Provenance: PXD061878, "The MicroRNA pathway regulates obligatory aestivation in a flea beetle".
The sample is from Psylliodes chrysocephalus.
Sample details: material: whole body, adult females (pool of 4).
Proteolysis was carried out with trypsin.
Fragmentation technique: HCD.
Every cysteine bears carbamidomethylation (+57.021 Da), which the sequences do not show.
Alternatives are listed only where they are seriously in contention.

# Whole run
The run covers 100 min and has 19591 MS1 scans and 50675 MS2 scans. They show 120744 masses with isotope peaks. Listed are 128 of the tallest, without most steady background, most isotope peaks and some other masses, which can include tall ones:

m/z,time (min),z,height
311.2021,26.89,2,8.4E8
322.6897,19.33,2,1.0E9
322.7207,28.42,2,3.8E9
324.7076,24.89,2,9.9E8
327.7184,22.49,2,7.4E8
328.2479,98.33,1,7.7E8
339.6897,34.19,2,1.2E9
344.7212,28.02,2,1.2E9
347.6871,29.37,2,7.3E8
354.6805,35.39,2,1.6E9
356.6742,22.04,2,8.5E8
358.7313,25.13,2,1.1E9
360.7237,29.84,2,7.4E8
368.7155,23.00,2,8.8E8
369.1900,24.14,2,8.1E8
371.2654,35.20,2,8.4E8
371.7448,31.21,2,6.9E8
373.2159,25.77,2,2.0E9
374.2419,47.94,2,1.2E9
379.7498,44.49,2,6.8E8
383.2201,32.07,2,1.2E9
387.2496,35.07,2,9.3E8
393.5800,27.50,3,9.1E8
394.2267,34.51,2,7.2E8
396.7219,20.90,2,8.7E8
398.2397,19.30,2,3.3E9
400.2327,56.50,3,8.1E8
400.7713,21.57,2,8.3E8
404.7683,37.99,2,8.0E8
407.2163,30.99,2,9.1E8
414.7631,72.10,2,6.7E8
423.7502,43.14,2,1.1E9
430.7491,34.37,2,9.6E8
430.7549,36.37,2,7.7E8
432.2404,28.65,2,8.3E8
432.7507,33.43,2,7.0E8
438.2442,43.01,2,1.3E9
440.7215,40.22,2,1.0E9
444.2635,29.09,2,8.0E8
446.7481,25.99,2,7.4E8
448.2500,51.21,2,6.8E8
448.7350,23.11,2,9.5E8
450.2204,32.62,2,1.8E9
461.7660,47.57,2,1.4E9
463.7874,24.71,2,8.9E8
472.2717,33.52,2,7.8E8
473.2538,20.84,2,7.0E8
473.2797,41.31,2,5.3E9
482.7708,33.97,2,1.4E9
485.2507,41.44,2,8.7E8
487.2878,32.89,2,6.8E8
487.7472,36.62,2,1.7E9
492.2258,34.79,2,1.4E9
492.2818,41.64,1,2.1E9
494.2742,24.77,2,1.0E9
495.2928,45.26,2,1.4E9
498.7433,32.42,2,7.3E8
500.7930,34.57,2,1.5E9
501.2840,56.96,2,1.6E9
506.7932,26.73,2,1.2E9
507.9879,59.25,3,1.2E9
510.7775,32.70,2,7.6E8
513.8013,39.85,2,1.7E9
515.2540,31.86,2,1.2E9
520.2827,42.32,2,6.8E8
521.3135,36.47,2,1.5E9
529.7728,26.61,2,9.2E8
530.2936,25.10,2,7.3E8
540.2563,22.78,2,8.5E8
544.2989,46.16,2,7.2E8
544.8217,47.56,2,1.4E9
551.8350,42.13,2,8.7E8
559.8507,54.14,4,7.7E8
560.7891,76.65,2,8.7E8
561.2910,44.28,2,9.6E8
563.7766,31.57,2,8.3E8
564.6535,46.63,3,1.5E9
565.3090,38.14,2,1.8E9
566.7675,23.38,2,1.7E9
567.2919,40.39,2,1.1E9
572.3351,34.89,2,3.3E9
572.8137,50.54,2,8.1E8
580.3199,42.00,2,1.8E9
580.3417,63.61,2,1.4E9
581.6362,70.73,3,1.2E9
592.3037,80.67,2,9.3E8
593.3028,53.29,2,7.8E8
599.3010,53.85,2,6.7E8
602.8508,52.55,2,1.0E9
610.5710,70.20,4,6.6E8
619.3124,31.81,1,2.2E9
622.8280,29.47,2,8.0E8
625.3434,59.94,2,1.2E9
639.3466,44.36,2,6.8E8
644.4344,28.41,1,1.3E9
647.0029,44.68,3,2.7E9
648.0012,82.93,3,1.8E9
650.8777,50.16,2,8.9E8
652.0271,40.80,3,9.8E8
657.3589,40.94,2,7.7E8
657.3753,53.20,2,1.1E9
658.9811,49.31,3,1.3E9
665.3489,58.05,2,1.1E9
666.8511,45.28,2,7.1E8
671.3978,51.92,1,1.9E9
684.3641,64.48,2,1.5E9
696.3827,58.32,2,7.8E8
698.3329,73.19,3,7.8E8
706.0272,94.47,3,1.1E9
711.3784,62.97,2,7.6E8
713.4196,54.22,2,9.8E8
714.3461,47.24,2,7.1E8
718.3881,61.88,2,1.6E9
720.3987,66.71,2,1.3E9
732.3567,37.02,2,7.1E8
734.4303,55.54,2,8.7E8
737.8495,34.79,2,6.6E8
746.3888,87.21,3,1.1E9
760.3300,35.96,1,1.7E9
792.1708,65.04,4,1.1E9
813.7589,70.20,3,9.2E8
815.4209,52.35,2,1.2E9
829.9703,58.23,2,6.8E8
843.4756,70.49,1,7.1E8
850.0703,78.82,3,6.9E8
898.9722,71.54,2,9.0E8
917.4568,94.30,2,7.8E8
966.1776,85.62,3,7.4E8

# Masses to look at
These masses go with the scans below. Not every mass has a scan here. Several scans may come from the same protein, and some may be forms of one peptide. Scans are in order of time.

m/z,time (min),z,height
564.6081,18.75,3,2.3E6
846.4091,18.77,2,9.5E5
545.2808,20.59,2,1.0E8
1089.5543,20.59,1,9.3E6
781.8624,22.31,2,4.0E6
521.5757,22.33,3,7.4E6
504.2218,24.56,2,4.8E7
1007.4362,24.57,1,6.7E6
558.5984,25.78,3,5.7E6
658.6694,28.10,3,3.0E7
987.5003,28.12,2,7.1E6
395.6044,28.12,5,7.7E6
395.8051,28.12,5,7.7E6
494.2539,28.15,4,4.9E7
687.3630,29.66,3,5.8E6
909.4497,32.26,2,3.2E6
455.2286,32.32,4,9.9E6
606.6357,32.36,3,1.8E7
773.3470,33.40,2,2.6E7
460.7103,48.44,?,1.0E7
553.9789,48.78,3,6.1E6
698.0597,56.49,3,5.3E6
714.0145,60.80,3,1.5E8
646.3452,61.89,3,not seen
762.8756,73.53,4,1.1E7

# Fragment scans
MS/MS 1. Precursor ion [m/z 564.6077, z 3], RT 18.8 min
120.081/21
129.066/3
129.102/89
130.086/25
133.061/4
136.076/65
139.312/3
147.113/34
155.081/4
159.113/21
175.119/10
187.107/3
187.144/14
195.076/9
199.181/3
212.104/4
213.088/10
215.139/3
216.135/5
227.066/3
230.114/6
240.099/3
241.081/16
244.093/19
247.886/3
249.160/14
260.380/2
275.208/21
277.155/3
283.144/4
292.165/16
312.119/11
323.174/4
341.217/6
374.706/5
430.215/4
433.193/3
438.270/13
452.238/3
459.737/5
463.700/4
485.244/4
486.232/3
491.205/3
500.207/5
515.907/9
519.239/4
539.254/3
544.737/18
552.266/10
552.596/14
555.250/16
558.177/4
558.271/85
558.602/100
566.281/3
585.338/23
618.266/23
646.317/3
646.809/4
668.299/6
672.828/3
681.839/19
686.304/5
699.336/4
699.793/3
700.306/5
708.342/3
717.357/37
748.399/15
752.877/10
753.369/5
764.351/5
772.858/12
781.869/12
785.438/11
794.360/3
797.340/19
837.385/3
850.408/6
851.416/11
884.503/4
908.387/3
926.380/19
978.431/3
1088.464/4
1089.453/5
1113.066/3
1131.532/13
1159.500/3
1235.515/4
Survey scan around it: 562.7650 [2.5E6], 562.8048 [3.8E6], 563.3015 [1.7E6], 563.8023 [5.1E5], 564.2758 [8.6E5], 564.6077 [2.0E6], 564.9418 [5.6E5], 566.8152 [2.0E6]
Marked peaks: 147.113 y1; 275.208 y2; 438.270 y3; 585.338 y4; 748.399 y5; 374.706 y5^2; 646.317 y9^2; 681.839 y10^2; 717.357 y11^2; 781.869 y12^2; 772.858 b12^2; 129.102 y1-18; 130.086 y1-17; 430.215 y6-18^2; 672.828 y10-18^2; 708.342 y11-18^2; 240.099 b2-18; 241.081 b2-17; 312.119 b3-17; 539.254 b5-17; 668.299 b6-17; 797.340 b7-17; 926.380 b8-17; 463.700 b8-17^2; 1088.464 b9-18; 1089.453 b9-17; 544.737 b9-18^2; 1235.515 b10-18; 618.266 b10-18^2; 699.793 b11-18^2; 700.306 b11-17^2; 764.351 b12-17^2; 230.114 a2; 558.271 p-18^3; 558.602 p-17^3; 292.165 YK internal; 486.232 AREE internal; 120.081 F immonium; 136.076 Y immonium
Shortlist:
#1 QEAAREEEYFYKK via the M+1 peak | near certain
Protein: ATP synthase F1 subunit epsilon (PSYICH_LOCUS4529, A0A9P0CNU1)

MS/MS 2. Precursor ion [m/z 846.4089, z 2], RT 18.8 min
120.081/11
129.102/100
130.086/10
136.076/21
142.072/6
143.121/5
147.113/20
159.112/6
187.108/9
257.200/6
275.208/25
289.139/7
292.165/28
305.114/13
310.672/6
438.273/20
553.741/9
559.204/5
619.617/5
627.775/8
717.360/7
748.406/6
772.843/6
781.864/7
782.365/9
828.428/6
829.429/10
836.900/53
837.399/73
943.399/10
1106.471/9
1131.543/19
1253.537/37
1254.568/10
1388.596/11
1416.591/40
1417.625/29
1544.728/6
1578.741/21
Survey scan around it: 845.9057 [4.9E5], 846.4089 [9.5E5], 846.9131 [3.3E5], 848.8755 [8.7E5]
Marked peaks: 147.113 y1; 275.208 y2; 438.273 y3; 748.406 y5; 717.360 y11^2; 781.864 y12^2; 943.399 b8; 1106.471 b9; 553.741 b9^2; 1253.537 b10; 1416.591 b11; 1544.728 b12; 772.843 b12^2; 129.102 y1-18; 130.086 y1-17; 836.900 p-18^2; 837.399 p-17^2; 292.165 YK internal; 120.081 F immonium; 136.076 Y immonium; 782.365 y12^2 M+1
Shortlist:
#1 QEAAREEEYFYKK via the M+1 peak | near certain
Protein: ATP synthase F1 subunit epsilon (PSYICH_LOCUS4529, A0A9P0CNU1)

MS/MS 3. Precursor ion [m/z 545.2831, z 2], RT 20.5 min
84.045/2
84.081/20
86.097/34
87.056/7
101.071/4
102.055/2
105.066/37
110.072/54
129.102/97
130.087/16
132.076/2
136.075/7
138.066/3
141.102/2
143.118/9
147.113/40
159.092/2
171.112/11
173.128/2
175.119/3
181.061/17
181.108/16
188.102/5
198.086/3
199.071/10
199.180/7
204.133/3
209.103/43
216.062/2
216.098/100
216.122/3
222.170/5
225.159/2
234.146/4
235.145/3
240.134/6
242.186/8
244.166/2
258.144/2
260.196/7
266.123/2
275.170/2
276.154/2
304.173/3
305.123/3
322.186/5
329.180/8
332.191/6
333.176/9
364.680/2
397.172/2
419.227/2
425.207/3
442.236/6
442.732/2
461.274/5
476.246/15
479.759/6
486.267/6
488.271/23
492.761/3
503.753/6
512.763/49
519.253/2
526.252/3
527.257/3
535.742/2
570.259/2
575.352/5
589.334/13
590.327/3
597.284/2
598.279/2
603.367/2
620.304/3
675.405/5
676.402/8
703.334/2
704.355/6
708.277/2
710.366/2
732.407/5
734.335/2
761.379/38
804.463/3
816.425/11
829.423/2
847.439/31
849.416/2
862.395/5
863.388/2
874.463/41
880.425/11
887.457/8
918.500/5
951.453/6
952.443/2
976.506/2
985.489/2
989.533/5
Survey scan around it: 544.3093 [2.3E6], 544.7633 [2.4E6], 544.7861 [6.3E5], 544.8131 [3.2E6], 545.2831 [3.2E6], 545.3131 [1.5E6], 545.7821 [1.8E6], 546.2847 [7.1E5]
Marked peaks: 147.113 y1; 204.133 y2; 275.170 y3; 332.191 y4; 419.227 y5; 476.246 y6; 589.334 y7; 704.355 y8; 761.379 y9; 874.463 y10; 216.098 b2; 329.180 b3; 129.102 y1-18; 130.087 y1-17; 258.144 y3-17; 985.489 y11-17; 492.761 y11-18^2; 198.086 b2-18; 199.071 b2-17; 597.284 b6-17; 188.102 a2; 84.045 Q-17 immonium; 84.081 K-17 immonium; 86.097 L/I immonium; 101.071 Q immonium
Shortlist:
#1 SQLGDLGSGAGK | near certain
Protein: ATP synthase F1 subunit epsilon (PSYICH_LOCUS4529, A0A9P0CNU1)

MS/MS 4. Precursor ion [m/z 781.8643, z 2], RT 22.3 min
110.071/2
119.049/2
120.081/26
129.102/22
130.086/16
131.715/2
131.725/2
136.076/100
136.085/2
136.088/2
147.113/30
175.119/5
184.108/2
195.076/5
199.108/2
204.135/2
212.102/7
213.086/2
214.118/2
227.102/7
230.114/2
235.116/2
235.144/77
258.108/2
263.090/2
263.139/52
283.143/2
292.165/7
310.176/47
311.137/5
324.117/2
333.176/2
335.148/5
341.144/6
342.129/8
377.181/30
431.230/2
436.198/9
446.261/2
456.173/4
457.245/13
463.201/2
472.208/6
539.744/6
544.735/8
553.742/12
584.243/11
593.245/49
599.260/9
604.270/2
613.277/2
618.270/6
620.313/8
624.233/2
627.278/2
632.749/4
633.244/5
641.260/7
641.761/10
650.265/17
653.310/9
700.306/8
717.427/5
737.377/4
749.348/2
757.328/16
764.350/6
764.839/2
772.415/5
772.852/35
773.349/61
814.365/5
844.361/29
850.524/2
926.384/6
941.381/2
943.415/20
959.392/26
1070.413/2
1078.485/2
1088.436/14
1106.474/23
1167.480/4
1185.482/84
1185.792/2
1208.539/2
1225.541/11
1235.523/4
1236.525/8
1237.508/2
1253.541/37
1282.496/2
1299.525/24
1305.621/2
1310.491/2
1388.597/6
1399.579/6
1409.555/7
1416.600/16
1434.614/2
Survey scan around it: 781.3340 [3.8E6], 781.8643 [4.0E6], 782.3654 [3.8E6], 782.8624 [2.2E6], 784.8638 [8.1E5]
Marked peaks: 147.113 y1; 310.176 y2; 457.245 y3; 620.313 y4; 749.348 y5; 1305.621 y10; 653.310 y10^2; 258.108 b2; 814.365 b7; 943.415 b8; 472.208 b8^2; 1106.474 b9; 553.742 b9^2; 1253.541 b10; 627.278 b10^2; 1416.600 b11; 129.102 y1-18; 130.086 y1-17; 292.165 y2-18; 311.137 b3-18; 926.384 b8-17; 463.201 b8-18^2; 544.735 b9-18^2; 1235.523 b10-18; 1236.525 b10-17; 618.270 b10-18^2; 1399.579 b11-17; 230.114 a2; 1078.485 a9; 1225.541 a10; 772.852 p-18^2; 773.349 p-17^2; 120.081 F immonium; 136.076 Y immonium
Shortlist:
#1 QEAAREEEYFYK | very likely
Protein: ATP synthase F1 subunit epsilon (PSYICH_LOCUS4529, A0A9P0CNU1)
Likely interfering peptide: YVNPEDSGTYTCR [z=2] - 175.119 y1; 263.139 b2; 335.148 y2; 377.181 b3; 436.198 y3; 599.260 y4; 700.306 y5; 757.328 y6; 844.361 y7; 959.392 y8; 1088.436 y9; 1185.482 y10; 1299.525 y11

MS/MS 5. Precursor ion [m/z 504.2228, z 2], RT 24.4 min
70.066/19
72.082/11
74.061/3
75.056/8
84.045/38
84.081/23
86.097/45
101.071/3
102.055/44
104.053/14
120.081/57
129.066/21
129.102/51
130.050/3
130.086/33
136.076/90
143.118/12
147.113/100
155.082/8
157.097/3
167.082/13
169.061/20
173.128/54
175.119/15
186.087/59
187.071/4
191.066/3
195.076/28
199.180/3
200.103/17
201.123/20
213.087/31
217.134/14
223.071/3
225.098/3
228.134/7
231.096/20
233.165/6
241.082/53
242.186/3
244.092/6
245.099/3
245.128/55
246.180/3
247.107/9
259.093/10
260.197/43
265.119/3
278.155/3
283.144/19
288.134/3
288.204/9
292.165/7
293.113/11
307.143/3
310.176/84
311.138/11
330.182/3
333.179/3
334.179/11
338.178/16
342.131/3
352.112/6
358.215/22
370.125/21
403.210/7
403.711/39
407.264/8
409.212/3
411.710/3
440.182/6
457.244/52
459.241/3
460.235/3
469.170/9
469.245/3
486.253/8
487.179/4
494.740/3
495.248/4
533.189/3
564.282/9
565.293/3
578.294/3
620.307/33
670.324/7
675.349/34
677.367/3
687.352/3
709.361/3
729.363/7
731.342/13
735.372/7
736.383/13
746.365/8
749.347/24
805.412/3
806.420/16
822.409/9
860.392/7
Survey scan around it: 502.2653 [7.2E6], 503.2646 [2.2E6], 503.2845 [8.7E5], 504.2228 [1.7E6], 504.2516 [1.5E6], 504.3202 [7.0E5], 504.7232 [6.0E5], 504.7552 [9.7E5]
Compared with scan 4, the neutral mass is about 555.28 Da lighter. Recurring here: scan 4's y1, y2, y3, y4 and y5.
Marked peaks: 147.113 y1; 310.176 y2; 457.244 y3; 620.307 y4; 749.347 y5; 259.093 b2; 129.102 y1-18; 130.086 y1-17; 292.165 y2-18; 731.342 y5-18; 241.082 b2-18; 370.125 b3-18; 533.189 b4-18; 102.055 a1; 231.096 a2; 440.182 EYF internal; 84.045 E-18 immonium; 84.081 K-17 immonium; 120.081 F immonium; 136.076 Y immonium
Shortlist:
#1 EEEYFYK | near certain
Protein: ATP synthase F1 subunit epsilon (PSYICH_LOCUS4529, A0A9P0CNU1)

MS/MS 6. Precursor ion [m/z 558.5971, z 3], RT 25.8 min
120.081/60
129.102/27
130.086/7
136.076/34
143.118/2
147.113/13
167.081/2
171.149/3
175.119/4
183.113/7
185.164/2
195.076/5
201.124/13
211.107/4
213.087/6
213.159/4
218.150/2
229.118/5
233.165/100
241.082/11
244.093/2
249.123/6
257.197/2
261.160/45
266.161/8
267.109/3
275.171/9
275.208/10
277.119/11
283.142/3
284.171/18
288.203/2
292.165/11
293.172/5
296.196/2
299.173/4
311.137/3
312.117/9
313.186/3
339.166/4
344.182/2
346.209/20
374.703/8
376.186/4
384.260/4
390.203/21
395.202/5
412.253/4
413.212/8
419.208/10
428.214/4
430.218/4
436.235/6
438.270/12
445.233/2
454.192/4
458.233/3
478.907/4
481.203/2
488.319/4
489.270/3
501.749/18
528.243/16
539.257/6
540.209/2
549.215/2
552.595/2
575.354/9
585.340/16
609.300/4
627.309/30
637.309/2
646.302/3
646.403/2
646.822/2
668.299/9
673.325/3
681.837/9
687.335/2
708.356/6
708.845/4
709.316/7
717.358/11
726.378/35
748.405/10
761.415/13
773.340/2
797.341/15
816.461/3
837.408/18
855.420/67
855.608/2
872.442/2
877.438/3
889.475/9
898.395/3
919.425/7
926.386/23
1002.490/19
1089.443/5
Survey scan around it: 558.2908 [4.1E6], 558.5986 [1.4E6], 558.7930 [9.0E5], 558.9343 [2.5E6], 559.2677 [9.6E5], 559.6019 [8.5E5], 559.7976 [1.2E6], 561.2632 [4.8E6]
Marked peaks: 147.113 y1; 275.208 y2; 438.270 y3; 585.340 y4; 293.172 y4^2; 748.405 y5; 374.703 y5^2; 877.438 y6; 681.837 y10^2; 717.358 y11^2; 241.082 b2; 312.117 b3; 539.257 b5; 668.299 b6; 797.341 b7; 926.386 b8; 1089.443 b9; 129.102 y1-18; 130.086 y1-17; 257.197 y2-18; 430.218 y6-18^2; 637.309 y9-18^2; 673.325 y10-17^2; 708.356 y11-18^2; 708.845 y11-17^2; 213.087 a2; 552.595 p-18^3; 120.081 F immonium; 136.076 Y immonium
Shortlist:
#1 [Gln->pyro-Glu]-QEAAREEEYFYKK | near certain
Protein: ATP synthase F1 subunit epsilon (PSYICH_LOCUS4529, A0A9P0CNU1)

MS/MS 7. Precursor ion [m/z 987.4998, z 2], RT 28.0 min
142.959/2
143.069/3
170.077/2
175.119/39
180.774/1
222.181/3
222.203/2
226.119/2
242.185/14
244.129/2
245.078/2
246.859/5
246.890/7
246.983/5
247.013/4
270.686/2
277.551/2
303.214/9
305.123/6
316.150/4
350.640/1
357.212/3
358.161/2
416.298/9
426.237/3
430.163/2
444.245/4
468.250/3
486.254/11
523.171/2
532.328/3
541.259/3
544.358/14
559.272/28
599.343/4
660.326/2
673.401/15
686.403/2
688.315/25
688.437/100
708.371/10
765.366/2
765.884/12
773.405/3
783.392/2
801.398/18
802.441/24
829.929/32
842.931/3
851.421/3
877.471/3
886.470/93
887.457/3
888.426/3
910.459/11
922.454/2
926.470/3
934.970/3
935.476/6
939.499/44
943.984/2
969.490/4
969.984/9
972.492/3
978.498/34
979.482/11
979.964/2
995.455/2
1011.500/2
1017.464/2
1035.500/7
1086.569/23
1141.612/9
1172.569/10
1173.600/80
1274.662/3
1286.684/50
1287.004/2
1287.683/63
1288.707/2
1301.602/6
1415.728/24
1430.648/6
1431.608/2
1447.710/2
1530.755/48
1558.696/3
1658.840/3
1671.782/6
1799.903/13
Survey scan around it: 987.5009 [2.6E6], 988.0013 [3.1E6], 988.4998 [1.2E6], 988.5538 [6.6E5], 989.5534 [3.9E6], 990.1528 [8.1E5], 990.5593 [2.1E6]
Marked peaks: 175.119 y1; 303.214 y2; 416.298 y3; 544.358 y4; 673.401 y5; 802.441 y6; 939.499 y7; 1086.569 y8; 1173.600 y9; 1286.684 y10; 1415.728 y11; 708.371 y11^2; 1530.755 y12; 765.884 y12^2; 1658.840 y13; 829.929 y13^2; 886.470 y14^2; 943.984 y15^2; 316.150 b3; 444.245 b4; 559.272 b5; 688.315 b6; 801.398 b7; 888.426 b8; 1035.500 b9; 1172.569 b10; 1301.602 b11; 1430.648 b12; 1558.696 b13; 1671.782 b14; 877.471 y14-18^2; 934.970 y15-18^2; 935.476 y15-17^2; 426.237 b4-18; 541.259 b5-18; 783.392 b7-18; 773.405 a7; 978.498 p-18^2; 242.185 LK internal; 244.129 KD internal; 245.078 DE internal; 357.212 DLK internal; 358.161 DEI internal; 486.254 LKDE internal; 1287.683 y10 M+1
Shortlist:
#1 SDLKDEISFHEEQIKR | near certain
Protein: ATP synthase F1 subunit epsilon (PSYICH_LOCUS4529, A0A9P0CNU1)

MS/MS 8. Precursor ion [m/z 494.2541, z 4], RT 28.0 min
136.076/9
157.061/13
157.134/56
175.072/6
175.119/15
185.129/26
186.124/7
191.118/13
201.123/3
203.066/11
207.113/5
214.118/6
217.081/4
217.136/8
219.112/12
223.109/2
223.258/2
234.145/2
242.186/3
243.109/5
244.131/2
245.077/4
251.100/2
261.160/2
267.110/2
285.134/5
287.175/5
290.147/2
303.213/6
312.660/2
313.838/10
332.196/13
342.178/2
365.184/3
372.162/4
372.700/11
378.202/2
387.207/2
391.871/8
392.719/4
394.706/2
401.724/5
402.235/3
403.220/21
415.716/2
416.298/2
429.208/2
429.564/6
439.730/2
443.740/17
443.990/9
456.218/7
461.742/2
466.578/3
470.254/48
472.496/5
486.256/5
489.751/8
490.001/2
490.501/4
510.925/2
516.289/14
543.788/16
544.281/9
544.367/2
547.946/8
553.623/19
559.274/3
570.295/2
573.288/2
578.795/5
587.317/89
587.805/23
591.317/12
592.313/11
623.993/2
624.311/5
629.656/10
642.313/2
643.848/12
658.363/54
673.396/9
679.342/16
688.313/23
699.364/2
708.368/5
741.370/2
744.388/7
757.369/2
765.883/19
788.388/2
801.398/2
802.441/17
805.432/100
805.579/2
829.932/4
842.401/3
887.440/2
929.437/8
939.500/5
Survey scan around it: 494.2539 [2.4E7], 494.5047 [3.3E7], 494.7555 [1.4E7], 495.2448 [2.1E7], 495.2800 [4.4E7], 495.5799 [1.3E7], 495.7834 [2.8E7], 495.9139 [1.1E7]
The same neutral mass as scan 7, in a different charge state and at about the same time. Recurring here: that scan's y2, y3, y5, y6, y7, y11^2, y12^2 and y13^2.
Marked peaks: 175.119 y1; 303.213 y2; 416.298 y3; 673.396 y5; 802.441 y6; 401.724 y6^2; 939.500 y7; 470.254 y7^2; 313.838 y7^3; 543.788 y8^2; 391.871 y9^3; 643.848 y10^2; 429.564 y10^3; 708.368 y11^2; 765.883 y12^2; 510.925 y12^3; 829.932 y13^2; 553.623 y13^3; 591.317 y14^3; 443.740 y14^4; 629.656 y15^3; 472.496 y15^4; 203.066 b2; 559.274 b5; 688.313 b6; 801.398 b7; 392.719 y6-18^2; 461.742 y7-17^2; 578.795 y9-17^2; 699.364 y11-18^2; 757.369 y12-17^2; 175.072 a2; 489.751 p-18^4; 490.001 p-17^4; 486.256 LKDE internal; 443.990 y14^4 M+1
Shortlist:
#1 SDLKDEISFHEEQIKR | near certain
Protein: ATP synthase F1 subunit epsilon (PSYICH_LOCUS4529, A0A9P0CNU1)

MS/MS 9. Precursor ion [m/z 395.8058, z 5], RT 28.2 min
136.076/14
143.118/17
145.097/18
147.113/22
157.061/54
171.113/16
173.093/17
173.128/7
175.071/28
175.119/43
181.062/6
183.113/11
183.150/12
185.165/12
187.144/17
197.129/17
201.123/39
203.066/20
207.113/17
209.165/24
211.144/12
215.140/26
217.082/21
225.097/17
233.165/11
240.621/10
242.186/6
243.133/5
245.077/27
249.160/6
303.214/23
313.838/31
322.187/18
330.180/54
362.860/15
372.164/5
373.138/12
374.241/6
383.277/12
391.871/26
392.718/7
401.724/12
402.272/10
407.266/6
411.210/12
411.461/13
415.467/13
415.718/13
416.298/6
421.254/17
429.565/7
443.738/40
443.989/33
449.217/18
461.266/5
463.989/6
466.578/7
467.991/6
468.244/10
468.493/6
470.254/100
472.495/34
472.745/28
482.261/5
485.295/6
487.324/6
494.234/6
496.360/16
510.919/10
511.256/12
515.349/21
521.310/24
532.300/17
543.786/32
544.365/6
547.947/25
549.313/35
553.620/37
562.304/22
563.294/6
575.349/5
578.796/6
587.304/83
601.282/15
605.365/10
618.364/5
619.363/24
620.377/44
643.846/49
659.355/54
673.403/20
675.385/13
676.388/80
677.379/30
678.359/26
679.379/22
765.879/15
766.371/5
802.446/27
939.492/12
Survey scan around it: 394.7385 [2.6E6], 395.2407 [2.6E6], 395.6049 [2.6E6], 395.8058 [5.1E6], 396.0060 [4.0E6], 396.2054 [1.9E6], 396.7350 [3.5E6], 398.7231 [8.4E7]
Marked peaks: 175.119 y1; 303.214 y2; 416.298 y3; 673.403 y5; 802.446 y6; 401.724 y6^2; 939.492 y7; 470.254 y7^2; 313.838 y7^3; 543.786 y8^2; 362.860 y8^3; 587.304 y9^2; 391.871 y9^3; 643.846 y10^2; 429.565 y10^3; 765.879 y12^2; 510.919 y12^3; 553.620 y13^3; 203.066 b2; 392.718 y6-18^2; 578.796 y9-17^2; 175.071 a2; 372.164 SFH internal; 511.256 y12^3 M+1
Shortlist:
#1 SDLKDEISFHEEQIKR via the M+1 peak | near certain
Protein: ATP synthase F1 subunit epsilon (PSYICH_LOCUS4529, A0A9P0CNU1)

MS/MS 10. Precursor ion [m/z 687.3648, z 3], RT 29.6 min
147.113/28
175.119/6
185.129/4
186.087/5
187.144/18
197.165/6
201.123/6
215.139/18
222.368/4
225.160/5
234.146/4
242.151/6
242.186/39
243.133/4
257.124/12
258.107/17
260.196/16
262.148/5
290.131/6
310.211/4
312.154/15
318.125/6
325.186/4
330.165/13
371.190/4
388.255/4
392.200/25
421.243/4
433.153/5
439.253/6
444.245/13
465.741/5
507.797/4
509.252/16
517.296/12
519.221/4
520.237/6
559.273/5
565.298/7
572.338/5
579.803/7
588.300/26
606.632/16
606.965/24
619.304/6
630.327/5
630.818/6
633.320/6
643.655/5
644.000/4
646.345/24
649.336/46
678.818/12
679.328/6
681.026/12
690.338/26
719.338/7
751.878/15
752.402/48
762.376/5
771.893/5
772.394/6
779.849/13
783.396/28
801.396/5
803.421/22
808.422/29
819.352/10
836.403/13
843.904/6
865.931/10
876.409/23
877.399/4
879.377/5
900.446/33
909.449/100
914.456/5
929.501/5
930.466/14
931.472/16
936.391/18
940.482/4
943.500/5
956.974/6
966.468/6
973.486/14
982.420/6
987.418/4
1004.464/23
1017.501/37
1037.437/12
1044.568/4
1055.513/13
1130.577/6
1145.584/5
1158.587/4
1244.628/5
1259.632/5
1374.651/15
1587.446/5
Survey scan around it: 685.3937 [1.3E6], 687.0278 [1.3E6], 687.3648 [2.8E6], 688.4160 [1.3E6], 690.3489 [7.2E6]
Marked peaks: 147.113 y1; 260.196 y2; 388.255 y3; 517.296 y4; 646.345 y5; 783.396 y6; 392.200 y6^2; 930.466 y7; 465.741 y7^2; 1017.501 y8; 509.252 y8^2; 1130.577 y9; 1259.632 y10; 630.327 y10^2; 1374.651 y11; 751.878 y12^2; 808.422 y13^2; 865.931 y14^2; 909.449 y15^2; 606.632 y15^3; 973.486 y16^2; 649.336 y16^3; 242.186 b2; 444.245 b4; 929.501 b8; 565.298 b10^2; 771.893 b13^2; 836.403 b14^2; 900.446 b15^2; 956.974 b16^2; 678.818 y11-18^2; 679.328 y11-17^2; 225.160 b2-17; 681.026 p-18^3; 201.123 IS internal; 215.139 EI-28 internal; 242.151 QI internal; 243.133 EI internal; 258.107 EQ internal; 312.154 EIS-18 internal; 330.165 EIS internal; 371.190 EQI internal; 606.965 y15^3 M+1; 772.394 b13^2 M+1; 931.472 y7 M+1
Shortlist:
#1 LKSDLKDEISFHEEQIK via the M+1 peak | near certain
Protein: ATP synthase F1 subunit epsilon (PSYICH_LOCUS4529, A0A9P0CNU1)

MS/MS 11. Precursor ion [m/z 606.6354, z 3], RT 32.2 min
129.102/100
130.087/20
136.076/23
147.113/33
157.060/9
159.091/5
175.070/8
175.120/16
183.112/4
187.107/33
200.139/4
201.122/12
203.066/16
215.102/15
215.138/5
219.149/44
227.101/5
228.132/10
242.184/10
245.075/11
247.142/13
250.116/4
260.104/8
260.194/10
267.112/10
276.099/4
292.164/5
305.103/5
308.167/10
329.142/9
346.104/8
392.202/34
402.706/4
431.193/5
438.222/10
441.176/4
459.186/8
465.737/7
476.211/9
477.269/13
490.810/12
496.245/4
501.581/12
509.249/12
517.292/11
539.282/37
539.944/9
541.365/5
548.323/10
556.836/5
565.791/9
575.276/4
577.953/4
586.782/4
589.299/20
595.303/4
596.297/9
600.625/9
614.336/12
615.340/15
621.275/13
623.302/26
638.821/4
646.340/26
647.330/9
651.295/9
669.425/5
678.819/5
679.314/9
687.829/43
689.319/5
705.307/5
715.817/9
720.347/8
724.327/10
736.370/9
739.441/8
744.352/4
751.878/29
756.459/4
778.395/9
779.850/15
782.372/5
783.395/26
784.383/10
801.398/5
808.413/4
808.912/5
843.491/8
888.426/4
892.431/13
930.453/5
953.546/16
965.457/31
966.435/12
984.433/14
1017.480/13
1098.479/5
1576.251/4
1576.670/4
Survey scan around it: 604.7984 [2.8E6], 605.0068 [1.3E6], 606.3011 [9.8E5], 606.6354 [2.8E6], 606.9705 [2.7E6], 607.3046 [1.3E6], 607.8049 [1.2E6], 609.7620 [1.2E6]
Compared with scan 7, the neutral mass is about 156.10 Da lighter. Recurring here: that scan's b7 and b8. Shifted by that mass: that scan's y2 to 147.113 (y1 here), y3 to 260.194 (y2 here), y5 to 517.292 (y4 here), y6 to 646.340 (y5 here), y7 to 783.395 (y6 here).
Marked peaks: 147.113 y1; 260.194 y2; 517.292 y4; 646.340 y5; 783.395 y6; 392.202 y6^2; 930.453 y7; 465.737 y7^2; 1017.480 y8; 509.249 y8^2; 565.791 y9^2; 687.829 y11^2; 751.878 y12^2; 501.581 y12^3; 808.413 y13^2; 539.282 y13^3; 203.066 b2; 801.398 b7; 888.426 b8; 586.782 b10^2; 651.295 b11^2; 715.817 b12^2; 779.850 b13^2; 129.102 y1-18; 130.087 y1-17; 242.184 y2-18; 678.819 y11-18^2; 679.314 y11-17^2; 784.383 b7-17; 175.070 a2; 600.625 p-18^3; 808.912 y13^2 M+1
Shortlist:
#1 SDLKDEISFHEEQIK | near certain
Protein: ATP synthase F1 subunit epsilon (PSYICH_LOCUS4529, A0A9P0CNU1)

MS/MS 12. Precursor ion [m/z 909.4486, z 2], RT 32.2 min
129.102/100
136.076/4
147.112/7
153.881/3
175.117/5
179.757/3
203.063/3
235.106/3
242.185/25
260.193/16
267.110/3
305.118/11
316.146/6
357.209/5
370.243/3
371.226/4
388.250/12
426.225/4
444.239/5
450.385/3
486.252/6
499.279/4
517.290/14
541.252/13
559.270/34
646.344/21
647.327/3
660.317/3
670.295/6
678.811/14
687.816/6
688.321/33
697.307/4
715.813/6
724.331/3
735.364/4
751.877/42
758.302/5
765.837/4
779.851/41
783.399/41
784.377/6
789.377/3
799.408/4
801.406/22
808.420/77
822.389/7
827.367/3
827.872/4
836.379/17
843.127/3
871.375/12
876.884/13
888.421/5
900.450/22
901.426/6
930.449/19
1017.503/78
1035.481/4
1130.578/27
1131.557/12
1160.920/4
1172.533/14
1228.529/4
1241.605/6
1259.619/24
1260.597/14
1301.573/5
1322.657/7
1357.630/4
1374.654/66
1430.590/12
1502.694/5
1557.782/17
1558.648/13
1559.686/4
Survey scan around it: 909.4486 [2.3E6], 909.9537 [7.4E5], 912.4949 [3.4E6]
The same neutral mass as scan 11, in a different charge state and at about the same time. The peaks in common include scan 11's y4, y5, y6, y7, y8, y11^2, y12^2 and y13^2.
Marked peaks: 147.112 y1; 260.193 y2; 388.250 y3; 517.290 y4; 646.344 y5; 783.399 y6; 930.449 y7; 1017.503 y8; 1130.578 y9; 1259.619 y10; 1374.654 y11; 687.816 y11^2; 751.877 y12^2; 808.420 y13^2; 203.063 b2; 316.146 b3; 444.239 b4; 559.270 b5; 688.321 b6; 801.406 b7; 888.421 b8; 1035.481 b9; 1172.533 b10; 1301.573 b11; 715.813 b12^2; 779.851 b13^2; 836.379 b14^2; 129.102 y1-18; 242.185 y2-18; 370.243 y3-18; 371.226 y3-17; 499.279 y4-18; 1241.605 y10-18; 1357.630 y11-17; 678.811 y11-18^2; 799.408 y13-18^2; 426.225 b4-18; 541.252 b5-18; 670.295 b6-18; 784.377 b7-17; 827.872 b14-17^2; 660.317 a6; 900.450 p-18^2; 235.106 SF internal; 357.209 DLK internal; 486.252 LKDE internal
Shortlist:
#1 SDLKDEISFHEEQIK | near certain
Protein: ATP synthase F1 subunit epsilon (PSYICH_LOCUS4529, A0A9P0CNU1)

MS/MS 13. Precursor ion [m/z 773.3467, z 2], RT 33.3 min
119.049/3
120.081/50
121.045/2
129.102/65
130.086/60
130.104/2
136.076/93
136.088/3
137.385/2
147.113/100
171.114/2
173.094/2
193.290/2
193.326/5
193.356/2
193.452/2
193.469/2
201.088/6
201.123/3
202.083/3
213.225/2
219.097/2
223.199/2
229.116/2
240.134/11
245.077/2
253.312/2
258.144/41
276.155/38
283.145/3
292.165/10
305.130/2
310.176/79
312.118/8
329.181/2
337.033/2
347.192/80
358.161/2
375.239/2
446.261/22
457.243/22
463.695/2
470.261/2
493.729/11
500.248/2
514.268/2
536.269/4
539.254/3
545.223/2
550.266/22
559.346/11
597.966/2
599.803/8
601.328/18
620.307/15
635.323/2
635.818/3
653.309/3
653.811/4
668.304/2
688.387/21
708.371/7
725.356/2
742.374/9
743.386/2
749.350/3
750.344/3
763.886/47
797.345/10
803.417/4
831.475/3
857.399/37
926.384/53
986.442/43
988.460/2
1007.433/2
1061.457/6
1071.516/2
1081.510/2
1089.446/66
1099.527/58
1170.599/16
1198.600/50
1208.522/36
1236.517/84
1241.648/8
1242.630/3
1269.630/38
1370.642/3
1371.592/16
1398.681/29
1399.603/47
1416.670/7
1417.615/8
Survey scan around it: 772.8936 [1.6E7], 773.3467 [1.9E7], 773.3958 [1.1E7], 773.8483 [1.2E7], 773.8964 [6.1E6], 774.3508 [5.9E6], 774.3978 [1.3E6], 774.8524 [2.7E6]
Against scan 4, this peptide measures about 17.04 Da lighter. Recurring here: scan 4's y1, y2, y3, y4, y5 and y10^2. Moved by the same mass, divided by the ion's charge: that scan's b7 to 797.345, b8 to 926.384, b8^2 to 463.695, b9 to 1089.446, b9^2 to 545.223.
Marked peaks: 147.113 y1; 310.176 y2; 457.243 y3; 620.307 y4; 749.350 y5; 1007.433 y7; 653.309 y10^2; 312.118 b3; 539.254 b5; 668.304 b6; 797.345 b7; 926.384 b8; 463.695 b8^2; 1089.446 b9; 545.223 b9^2; 1236.517 b10; 129.102 y1-18; 130.086 y1-17; 292.165 y2-18; 1417.615 y11-17; 1061.457 a9; 1208.522 a10; 201.088 EA internal; 120.081 F immonium; 136.076 Y immonium; 130.104 y1-18 M+1; 653.811 y10^2 M+1
Shortlist:
#1 [Gln->pyro-Glu]-QEAAREEEYFYK | near certain
Protein: ATP synthase F1 subunit epsilon (PSYICH_LOCUS4529, A0A9P0CNU1)
Likely interfering peptide: EVDRLEDELVAEK [z=2] - 276.155 y2; 347.192 y3; 446.261 y4; 500.248 b4; 559.346 y5; 688.387 y6; 742.374 b6; 803.417 y7; 857.399 b7; 986.442 b8; 1099.527 b9; 1198.600 b10; 1269.630 b11; 1398.681 b12

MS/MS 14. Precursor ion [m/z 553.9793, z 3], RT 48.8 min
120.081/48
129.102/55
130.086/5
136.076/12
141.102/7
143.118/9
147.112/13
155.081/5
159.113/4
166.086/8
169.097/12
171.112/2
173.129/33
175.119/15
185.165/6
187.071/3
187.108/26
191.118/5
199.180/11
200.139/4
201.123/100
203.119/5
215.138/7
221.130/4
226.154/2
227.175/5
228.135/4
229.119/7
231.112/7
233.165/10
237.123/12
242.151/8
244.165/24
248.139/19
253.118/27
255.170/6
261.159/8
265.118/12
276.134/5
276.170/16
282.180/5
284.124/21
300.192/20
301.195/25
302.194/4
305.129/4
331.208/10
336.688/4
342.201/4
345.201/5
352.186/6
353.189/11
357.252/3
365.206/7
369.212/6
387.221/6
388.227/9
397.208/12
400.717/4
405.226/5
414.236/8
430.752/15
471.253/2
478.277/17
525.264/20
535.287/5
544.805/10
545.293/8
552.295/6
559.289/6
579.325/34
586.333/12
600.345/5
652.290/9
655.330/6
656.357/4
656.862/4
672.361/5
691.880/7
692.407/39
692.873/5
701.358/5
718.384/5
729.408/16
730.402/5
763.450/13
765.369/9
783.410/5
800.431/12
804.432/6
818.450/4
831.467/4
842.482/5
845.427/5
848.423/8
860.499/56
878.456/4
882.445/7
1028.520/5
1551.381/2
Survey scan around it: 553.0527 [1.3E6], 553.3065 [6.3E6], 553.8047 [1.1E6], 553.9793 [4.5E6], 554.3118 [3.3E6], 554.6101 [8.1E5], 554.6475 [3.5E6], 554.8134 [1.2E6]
Marked peaks: 175.119 y1; 331.208 y3; 478.277 y4; 579.325 y5; 692.407 y6; 763.450 y7; 860.499 y8; 430.752 y8^2; 692.873 y13^2; 276.170 b2; 559.289 b5; 672.361 b6; 336.688 b6^2; 800.431 b7; 400.717 b7^2; 842.482 y8-18; 783.410 b7-17; 656.357 b12-18^2; 282.180 PAL internal; 284.124 PGE internal; 397.208 PGEL internal; 525.264 PGELQ internal; 120.081 F immonium; 656.862 b12-18^2 M+1
Shortlist:
#1 FKPGELQPALTFGVR | near certain
Protein: peptidylamidoglycolate lyase (PSYICH_LOCUS14091, A0A9P0DDQ7)

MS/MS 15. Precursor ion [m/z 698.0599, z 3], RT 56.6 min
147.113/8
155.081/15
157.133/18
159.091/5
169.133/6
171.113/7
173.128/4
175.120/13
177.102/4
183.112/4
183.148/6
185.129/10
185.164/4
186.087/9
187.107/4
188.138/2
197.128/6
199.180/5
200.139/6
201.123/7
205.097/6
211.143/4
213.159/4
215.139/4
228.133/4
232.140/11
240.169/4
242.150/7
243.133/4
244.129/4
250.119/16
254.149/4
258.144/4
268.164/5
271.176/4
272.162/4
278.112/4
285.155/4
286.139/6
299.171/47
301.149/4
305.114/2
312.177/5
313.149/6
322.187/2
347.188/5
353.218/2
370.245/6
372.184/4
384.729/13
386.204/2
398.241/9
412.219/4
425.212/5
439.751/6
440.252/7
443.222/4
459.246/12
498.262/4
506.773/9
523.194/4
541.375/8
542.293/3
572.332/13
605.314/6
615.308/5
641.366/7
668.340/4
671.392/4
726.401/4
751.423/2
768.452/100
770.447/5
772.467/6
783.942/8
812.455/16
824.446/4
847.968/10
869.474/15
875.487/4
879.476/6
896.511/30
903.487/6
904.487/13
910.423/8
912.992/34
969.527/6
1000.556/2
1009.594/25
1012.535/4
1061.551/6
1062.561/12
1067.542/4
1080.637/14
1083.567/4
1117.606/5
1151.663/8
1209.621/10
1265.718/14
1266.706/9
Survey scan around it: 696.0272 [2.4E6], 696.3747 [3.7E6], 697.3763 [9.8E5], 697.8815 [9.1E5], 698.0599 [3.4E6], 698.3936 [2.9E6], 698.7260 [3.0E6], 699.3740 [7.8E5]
Marked peaks: 175.120 y1; 312.177 y2; 459.246 y3; 572.332 y4; 671.392 y5; 768.452 y6; 384.729 y6^2; 896.511 y7; 1009.594 y8; 1080.637 y9; 1151.663 y10; 1265.718 y11; 726.401 y13^2; 847.968 y16^2; 171.113 b2; 299.171 b3; 398.241 b4; 542.293 b6; 641.366 b7; 1012.535 b11; 1083.567 b12; 751.423 y6-17; 879.476 y7-17; 440.252 y7-17^2; 271.176 a3; 370.245 a4; 157.133 AL-28 internal; 169.133 PV-28 internal; 185.129 AL internal; 185.164 VI-28 internal; 186.087 GQ internal; 187.107 VS internal; 197.128 PV internal; 200.139 QV-28 internal; 213.159 VI internal; 228.133 QV internal; 242.150 LQ internal; 244.129 VSG internal; 285.155 GQV internal; 301.149 SVN internal
Shortlist:
#1 LGQVSGVSVNAALQPVIFHR | near certain
Protein: peptidylamidoglycolate lyase (PSYICH_LOCUS14091, A0A9P0DDQ7)

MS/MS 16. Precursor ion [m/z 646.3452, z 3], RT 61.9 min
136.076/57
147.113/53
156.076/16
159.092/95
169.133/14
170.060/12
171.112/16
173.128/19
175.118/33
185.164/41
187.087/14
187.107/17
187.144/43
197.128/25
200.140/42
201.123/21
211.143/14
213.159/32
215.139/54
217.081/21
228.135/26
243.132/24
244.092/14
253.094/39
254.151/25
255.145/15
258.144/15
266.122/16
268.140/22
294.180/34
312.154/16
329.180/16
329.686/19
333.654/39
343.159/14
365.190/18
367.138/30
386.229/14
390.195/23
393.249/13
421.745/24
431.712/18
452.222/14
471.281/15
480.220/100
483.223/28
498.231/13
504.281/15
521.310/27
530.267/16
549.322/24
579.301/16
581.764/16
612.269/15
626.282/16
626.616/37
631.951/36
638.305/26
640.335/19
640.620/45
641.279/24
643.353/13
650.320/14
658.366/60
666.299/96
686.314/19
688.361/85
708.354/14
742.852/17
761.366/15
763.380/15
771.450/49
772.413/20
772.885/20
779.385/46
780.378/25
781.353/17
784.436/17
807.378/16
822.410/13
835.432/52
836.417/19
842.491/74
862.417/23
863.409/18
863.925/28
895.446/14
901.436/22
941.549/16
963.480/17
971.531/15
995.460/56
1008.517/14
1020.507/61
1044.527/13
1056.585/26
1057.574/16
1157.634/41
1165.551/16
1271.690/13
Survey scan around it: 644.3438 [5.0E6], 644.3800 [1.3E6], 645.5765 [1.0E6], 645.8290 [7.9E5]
Marked peaks: 147.113 y1; 294.180 y2; 393.249 y3; 197.128 y3^2; 521.310 y4; 658.366 y5; 329.686 y5^2; 771.450 y6; 386.229 y6^2; 842.491 y7; 421.745 y7^2; 941.549 y8; 471.281 y8^2; 1056.585 y9; 1157.634 y10; 253.094 b2; 367.138 b3; 480.220 b4; 666.299 b5; 333.654 b5^2; 779.385 b6; 390.195 b6^2; 995.460 b8; 498.231 b8^2; 1165.551 b10; 708.354 b12^2; 895.446 b15^2; 504.281 y4-17; 761.366 b6-18; 862.417 b7-18; 863.409 b7-17; 431.712 b7-18^2; 763.380 b13-18^2; 452.222 a4; 638.305 a5; 640.335 p-17^3; 171.112 VA internal; 187.144 LT-28 internal; 200.140 NL-28 internal; 215.139 LT internal; 217.081 TD internal; 228.135 NL internal; 266.122 HQ internal; 343.159 DNL internal; 365.190 HQV internal; 159.092 W immonium
Shortlist:
#1 HDNLWLTDVALHQVFK via the M+1 peak | near certain
Protein: peptidylamidoglycolate lyase (PSYICH_LOCUS14091, A0A9P0DDQ7)

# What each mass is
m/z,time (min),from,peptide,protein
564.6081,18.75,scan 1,QEAAREEEYFYKK via the M+1 peak,ATP synthase F1 subunit epsilon (A0A9P0CNU1)
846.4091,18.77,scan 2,QEAAREEEYFYKK via the M+1 peak,ATP synthase F1 subunit epsilon (A0A9P0CNU1)
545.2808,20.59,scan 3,SQLGDLGSGAGK,ATP synthase F1 subunit epsilon (A0A9P0CNU1)
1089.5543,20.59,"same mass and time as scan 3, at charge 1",SQLGDLGSGAGK,ATP synthase F1 subunit epsilon (A0A9P0CNU1)
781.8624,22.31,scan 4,QEAAREEEYFYK,ATP synthase F1 subunit epsilon (A0A9P0CNU1)
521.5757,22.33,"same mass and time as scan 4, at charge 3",QEAAREEEYFYK,ATP synthase F1 subunit epsilon (A0A9P0CNU1)
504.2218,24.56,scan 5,EEEYFYK,ATP synthase F1 subunit epsilon (A0A9P0CNU1)
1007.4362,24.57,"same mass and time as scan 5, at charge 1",EEEYFYK,ATP synthase F1 subunit epsilon (A0A9P0CNU1)
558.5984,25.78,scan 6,[Gln->pyro-Glu]-QEAAREEEYFYKK,ATP synthase F1 subunit epsilon (A0A9P0CNU1)
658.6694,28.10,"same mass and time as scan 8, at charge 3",SDLKDEISFHEEQIKR,ATP synthase F1 subunit epsilon (A0A9P0CNU1)
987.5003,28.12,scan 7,SDLKDEISFHEEQIKR,ATP synthase F1 subunit epsilon (A0A9P0CNU1)
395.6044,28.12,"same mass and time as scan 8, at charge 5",SDLKDEISFHEEQIKR,ATP synthase F1 subunit epsilon (A0A9P0CNU1)
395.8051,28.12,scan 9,SDLKDEISFHEEQIKR via the M+1 peak,ATP synthase F1 subunit epsilon (A0A9P0CNU1)
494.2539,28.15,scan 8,SDLKDEISFHEEQIKR,ATP synthase F1 subunit epsilon (A0A9P0CNU1)
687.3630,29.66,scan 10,LKSDLKDEISFHEEQIK via the M+1 peak,ATP synthase F1 subunit epsilon (A0A9P0CNU1)
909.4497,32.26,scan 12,SDLKDEISFHEEQIK,ATP synthase F1 subunit epsilon (A0A9P0CNU1)
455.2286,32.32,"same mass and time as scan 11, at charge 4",SDLKDEISFHEEQIK,ATP synthase F1 subunit epsilon (A0A9P0CNU1)
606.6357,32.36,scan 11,SDLKDEISFHEEQIK,ATP synthase F1 subunit epsilon (A0A9P0CNU1)
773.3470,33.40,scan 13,[Gln->pyro-Glu]-QEAAREEEYFYK,ATP synthase F1 subunit epsilon (A0A9P0CNU1)
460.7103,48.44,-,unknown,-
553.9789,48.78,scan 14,FKPGELQPALTFGVR,peptidylamidoglycolate lyase (A0A9P0DDQ7)
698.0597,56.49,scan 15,LGQVSGVSVNAALQPVIFHR,peptidylamidoglycolate lyase (A0A9P0DDQ7)
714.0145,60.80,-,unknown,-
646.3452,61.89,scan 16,HDNLWLTDVALHQVFK via the M+1 peak,peptidylamidoglycolate lyase (A0A9P0DDQ7)
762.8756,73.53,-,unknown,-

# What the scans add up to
- Scans 1, 2, 3, 4, 5, 6, 7, 8, 9, 10, 11, 12 and 13: 7 peptides of ATP synthase F1 subunit epsilon (PSYICH_LOCUS4529, A0A9P0CNU1). These scans cover residues 19-30, 48-60 and 68-85 of its 104 residues.
- Scans 14, 15 and 16: 3 peptides of peptidylamidoglycolate lyase (PSYICH_LOCUS14091, A0A9P0DDQ7). These scans cover residues 85-104 and 163-193 of its 382 residues.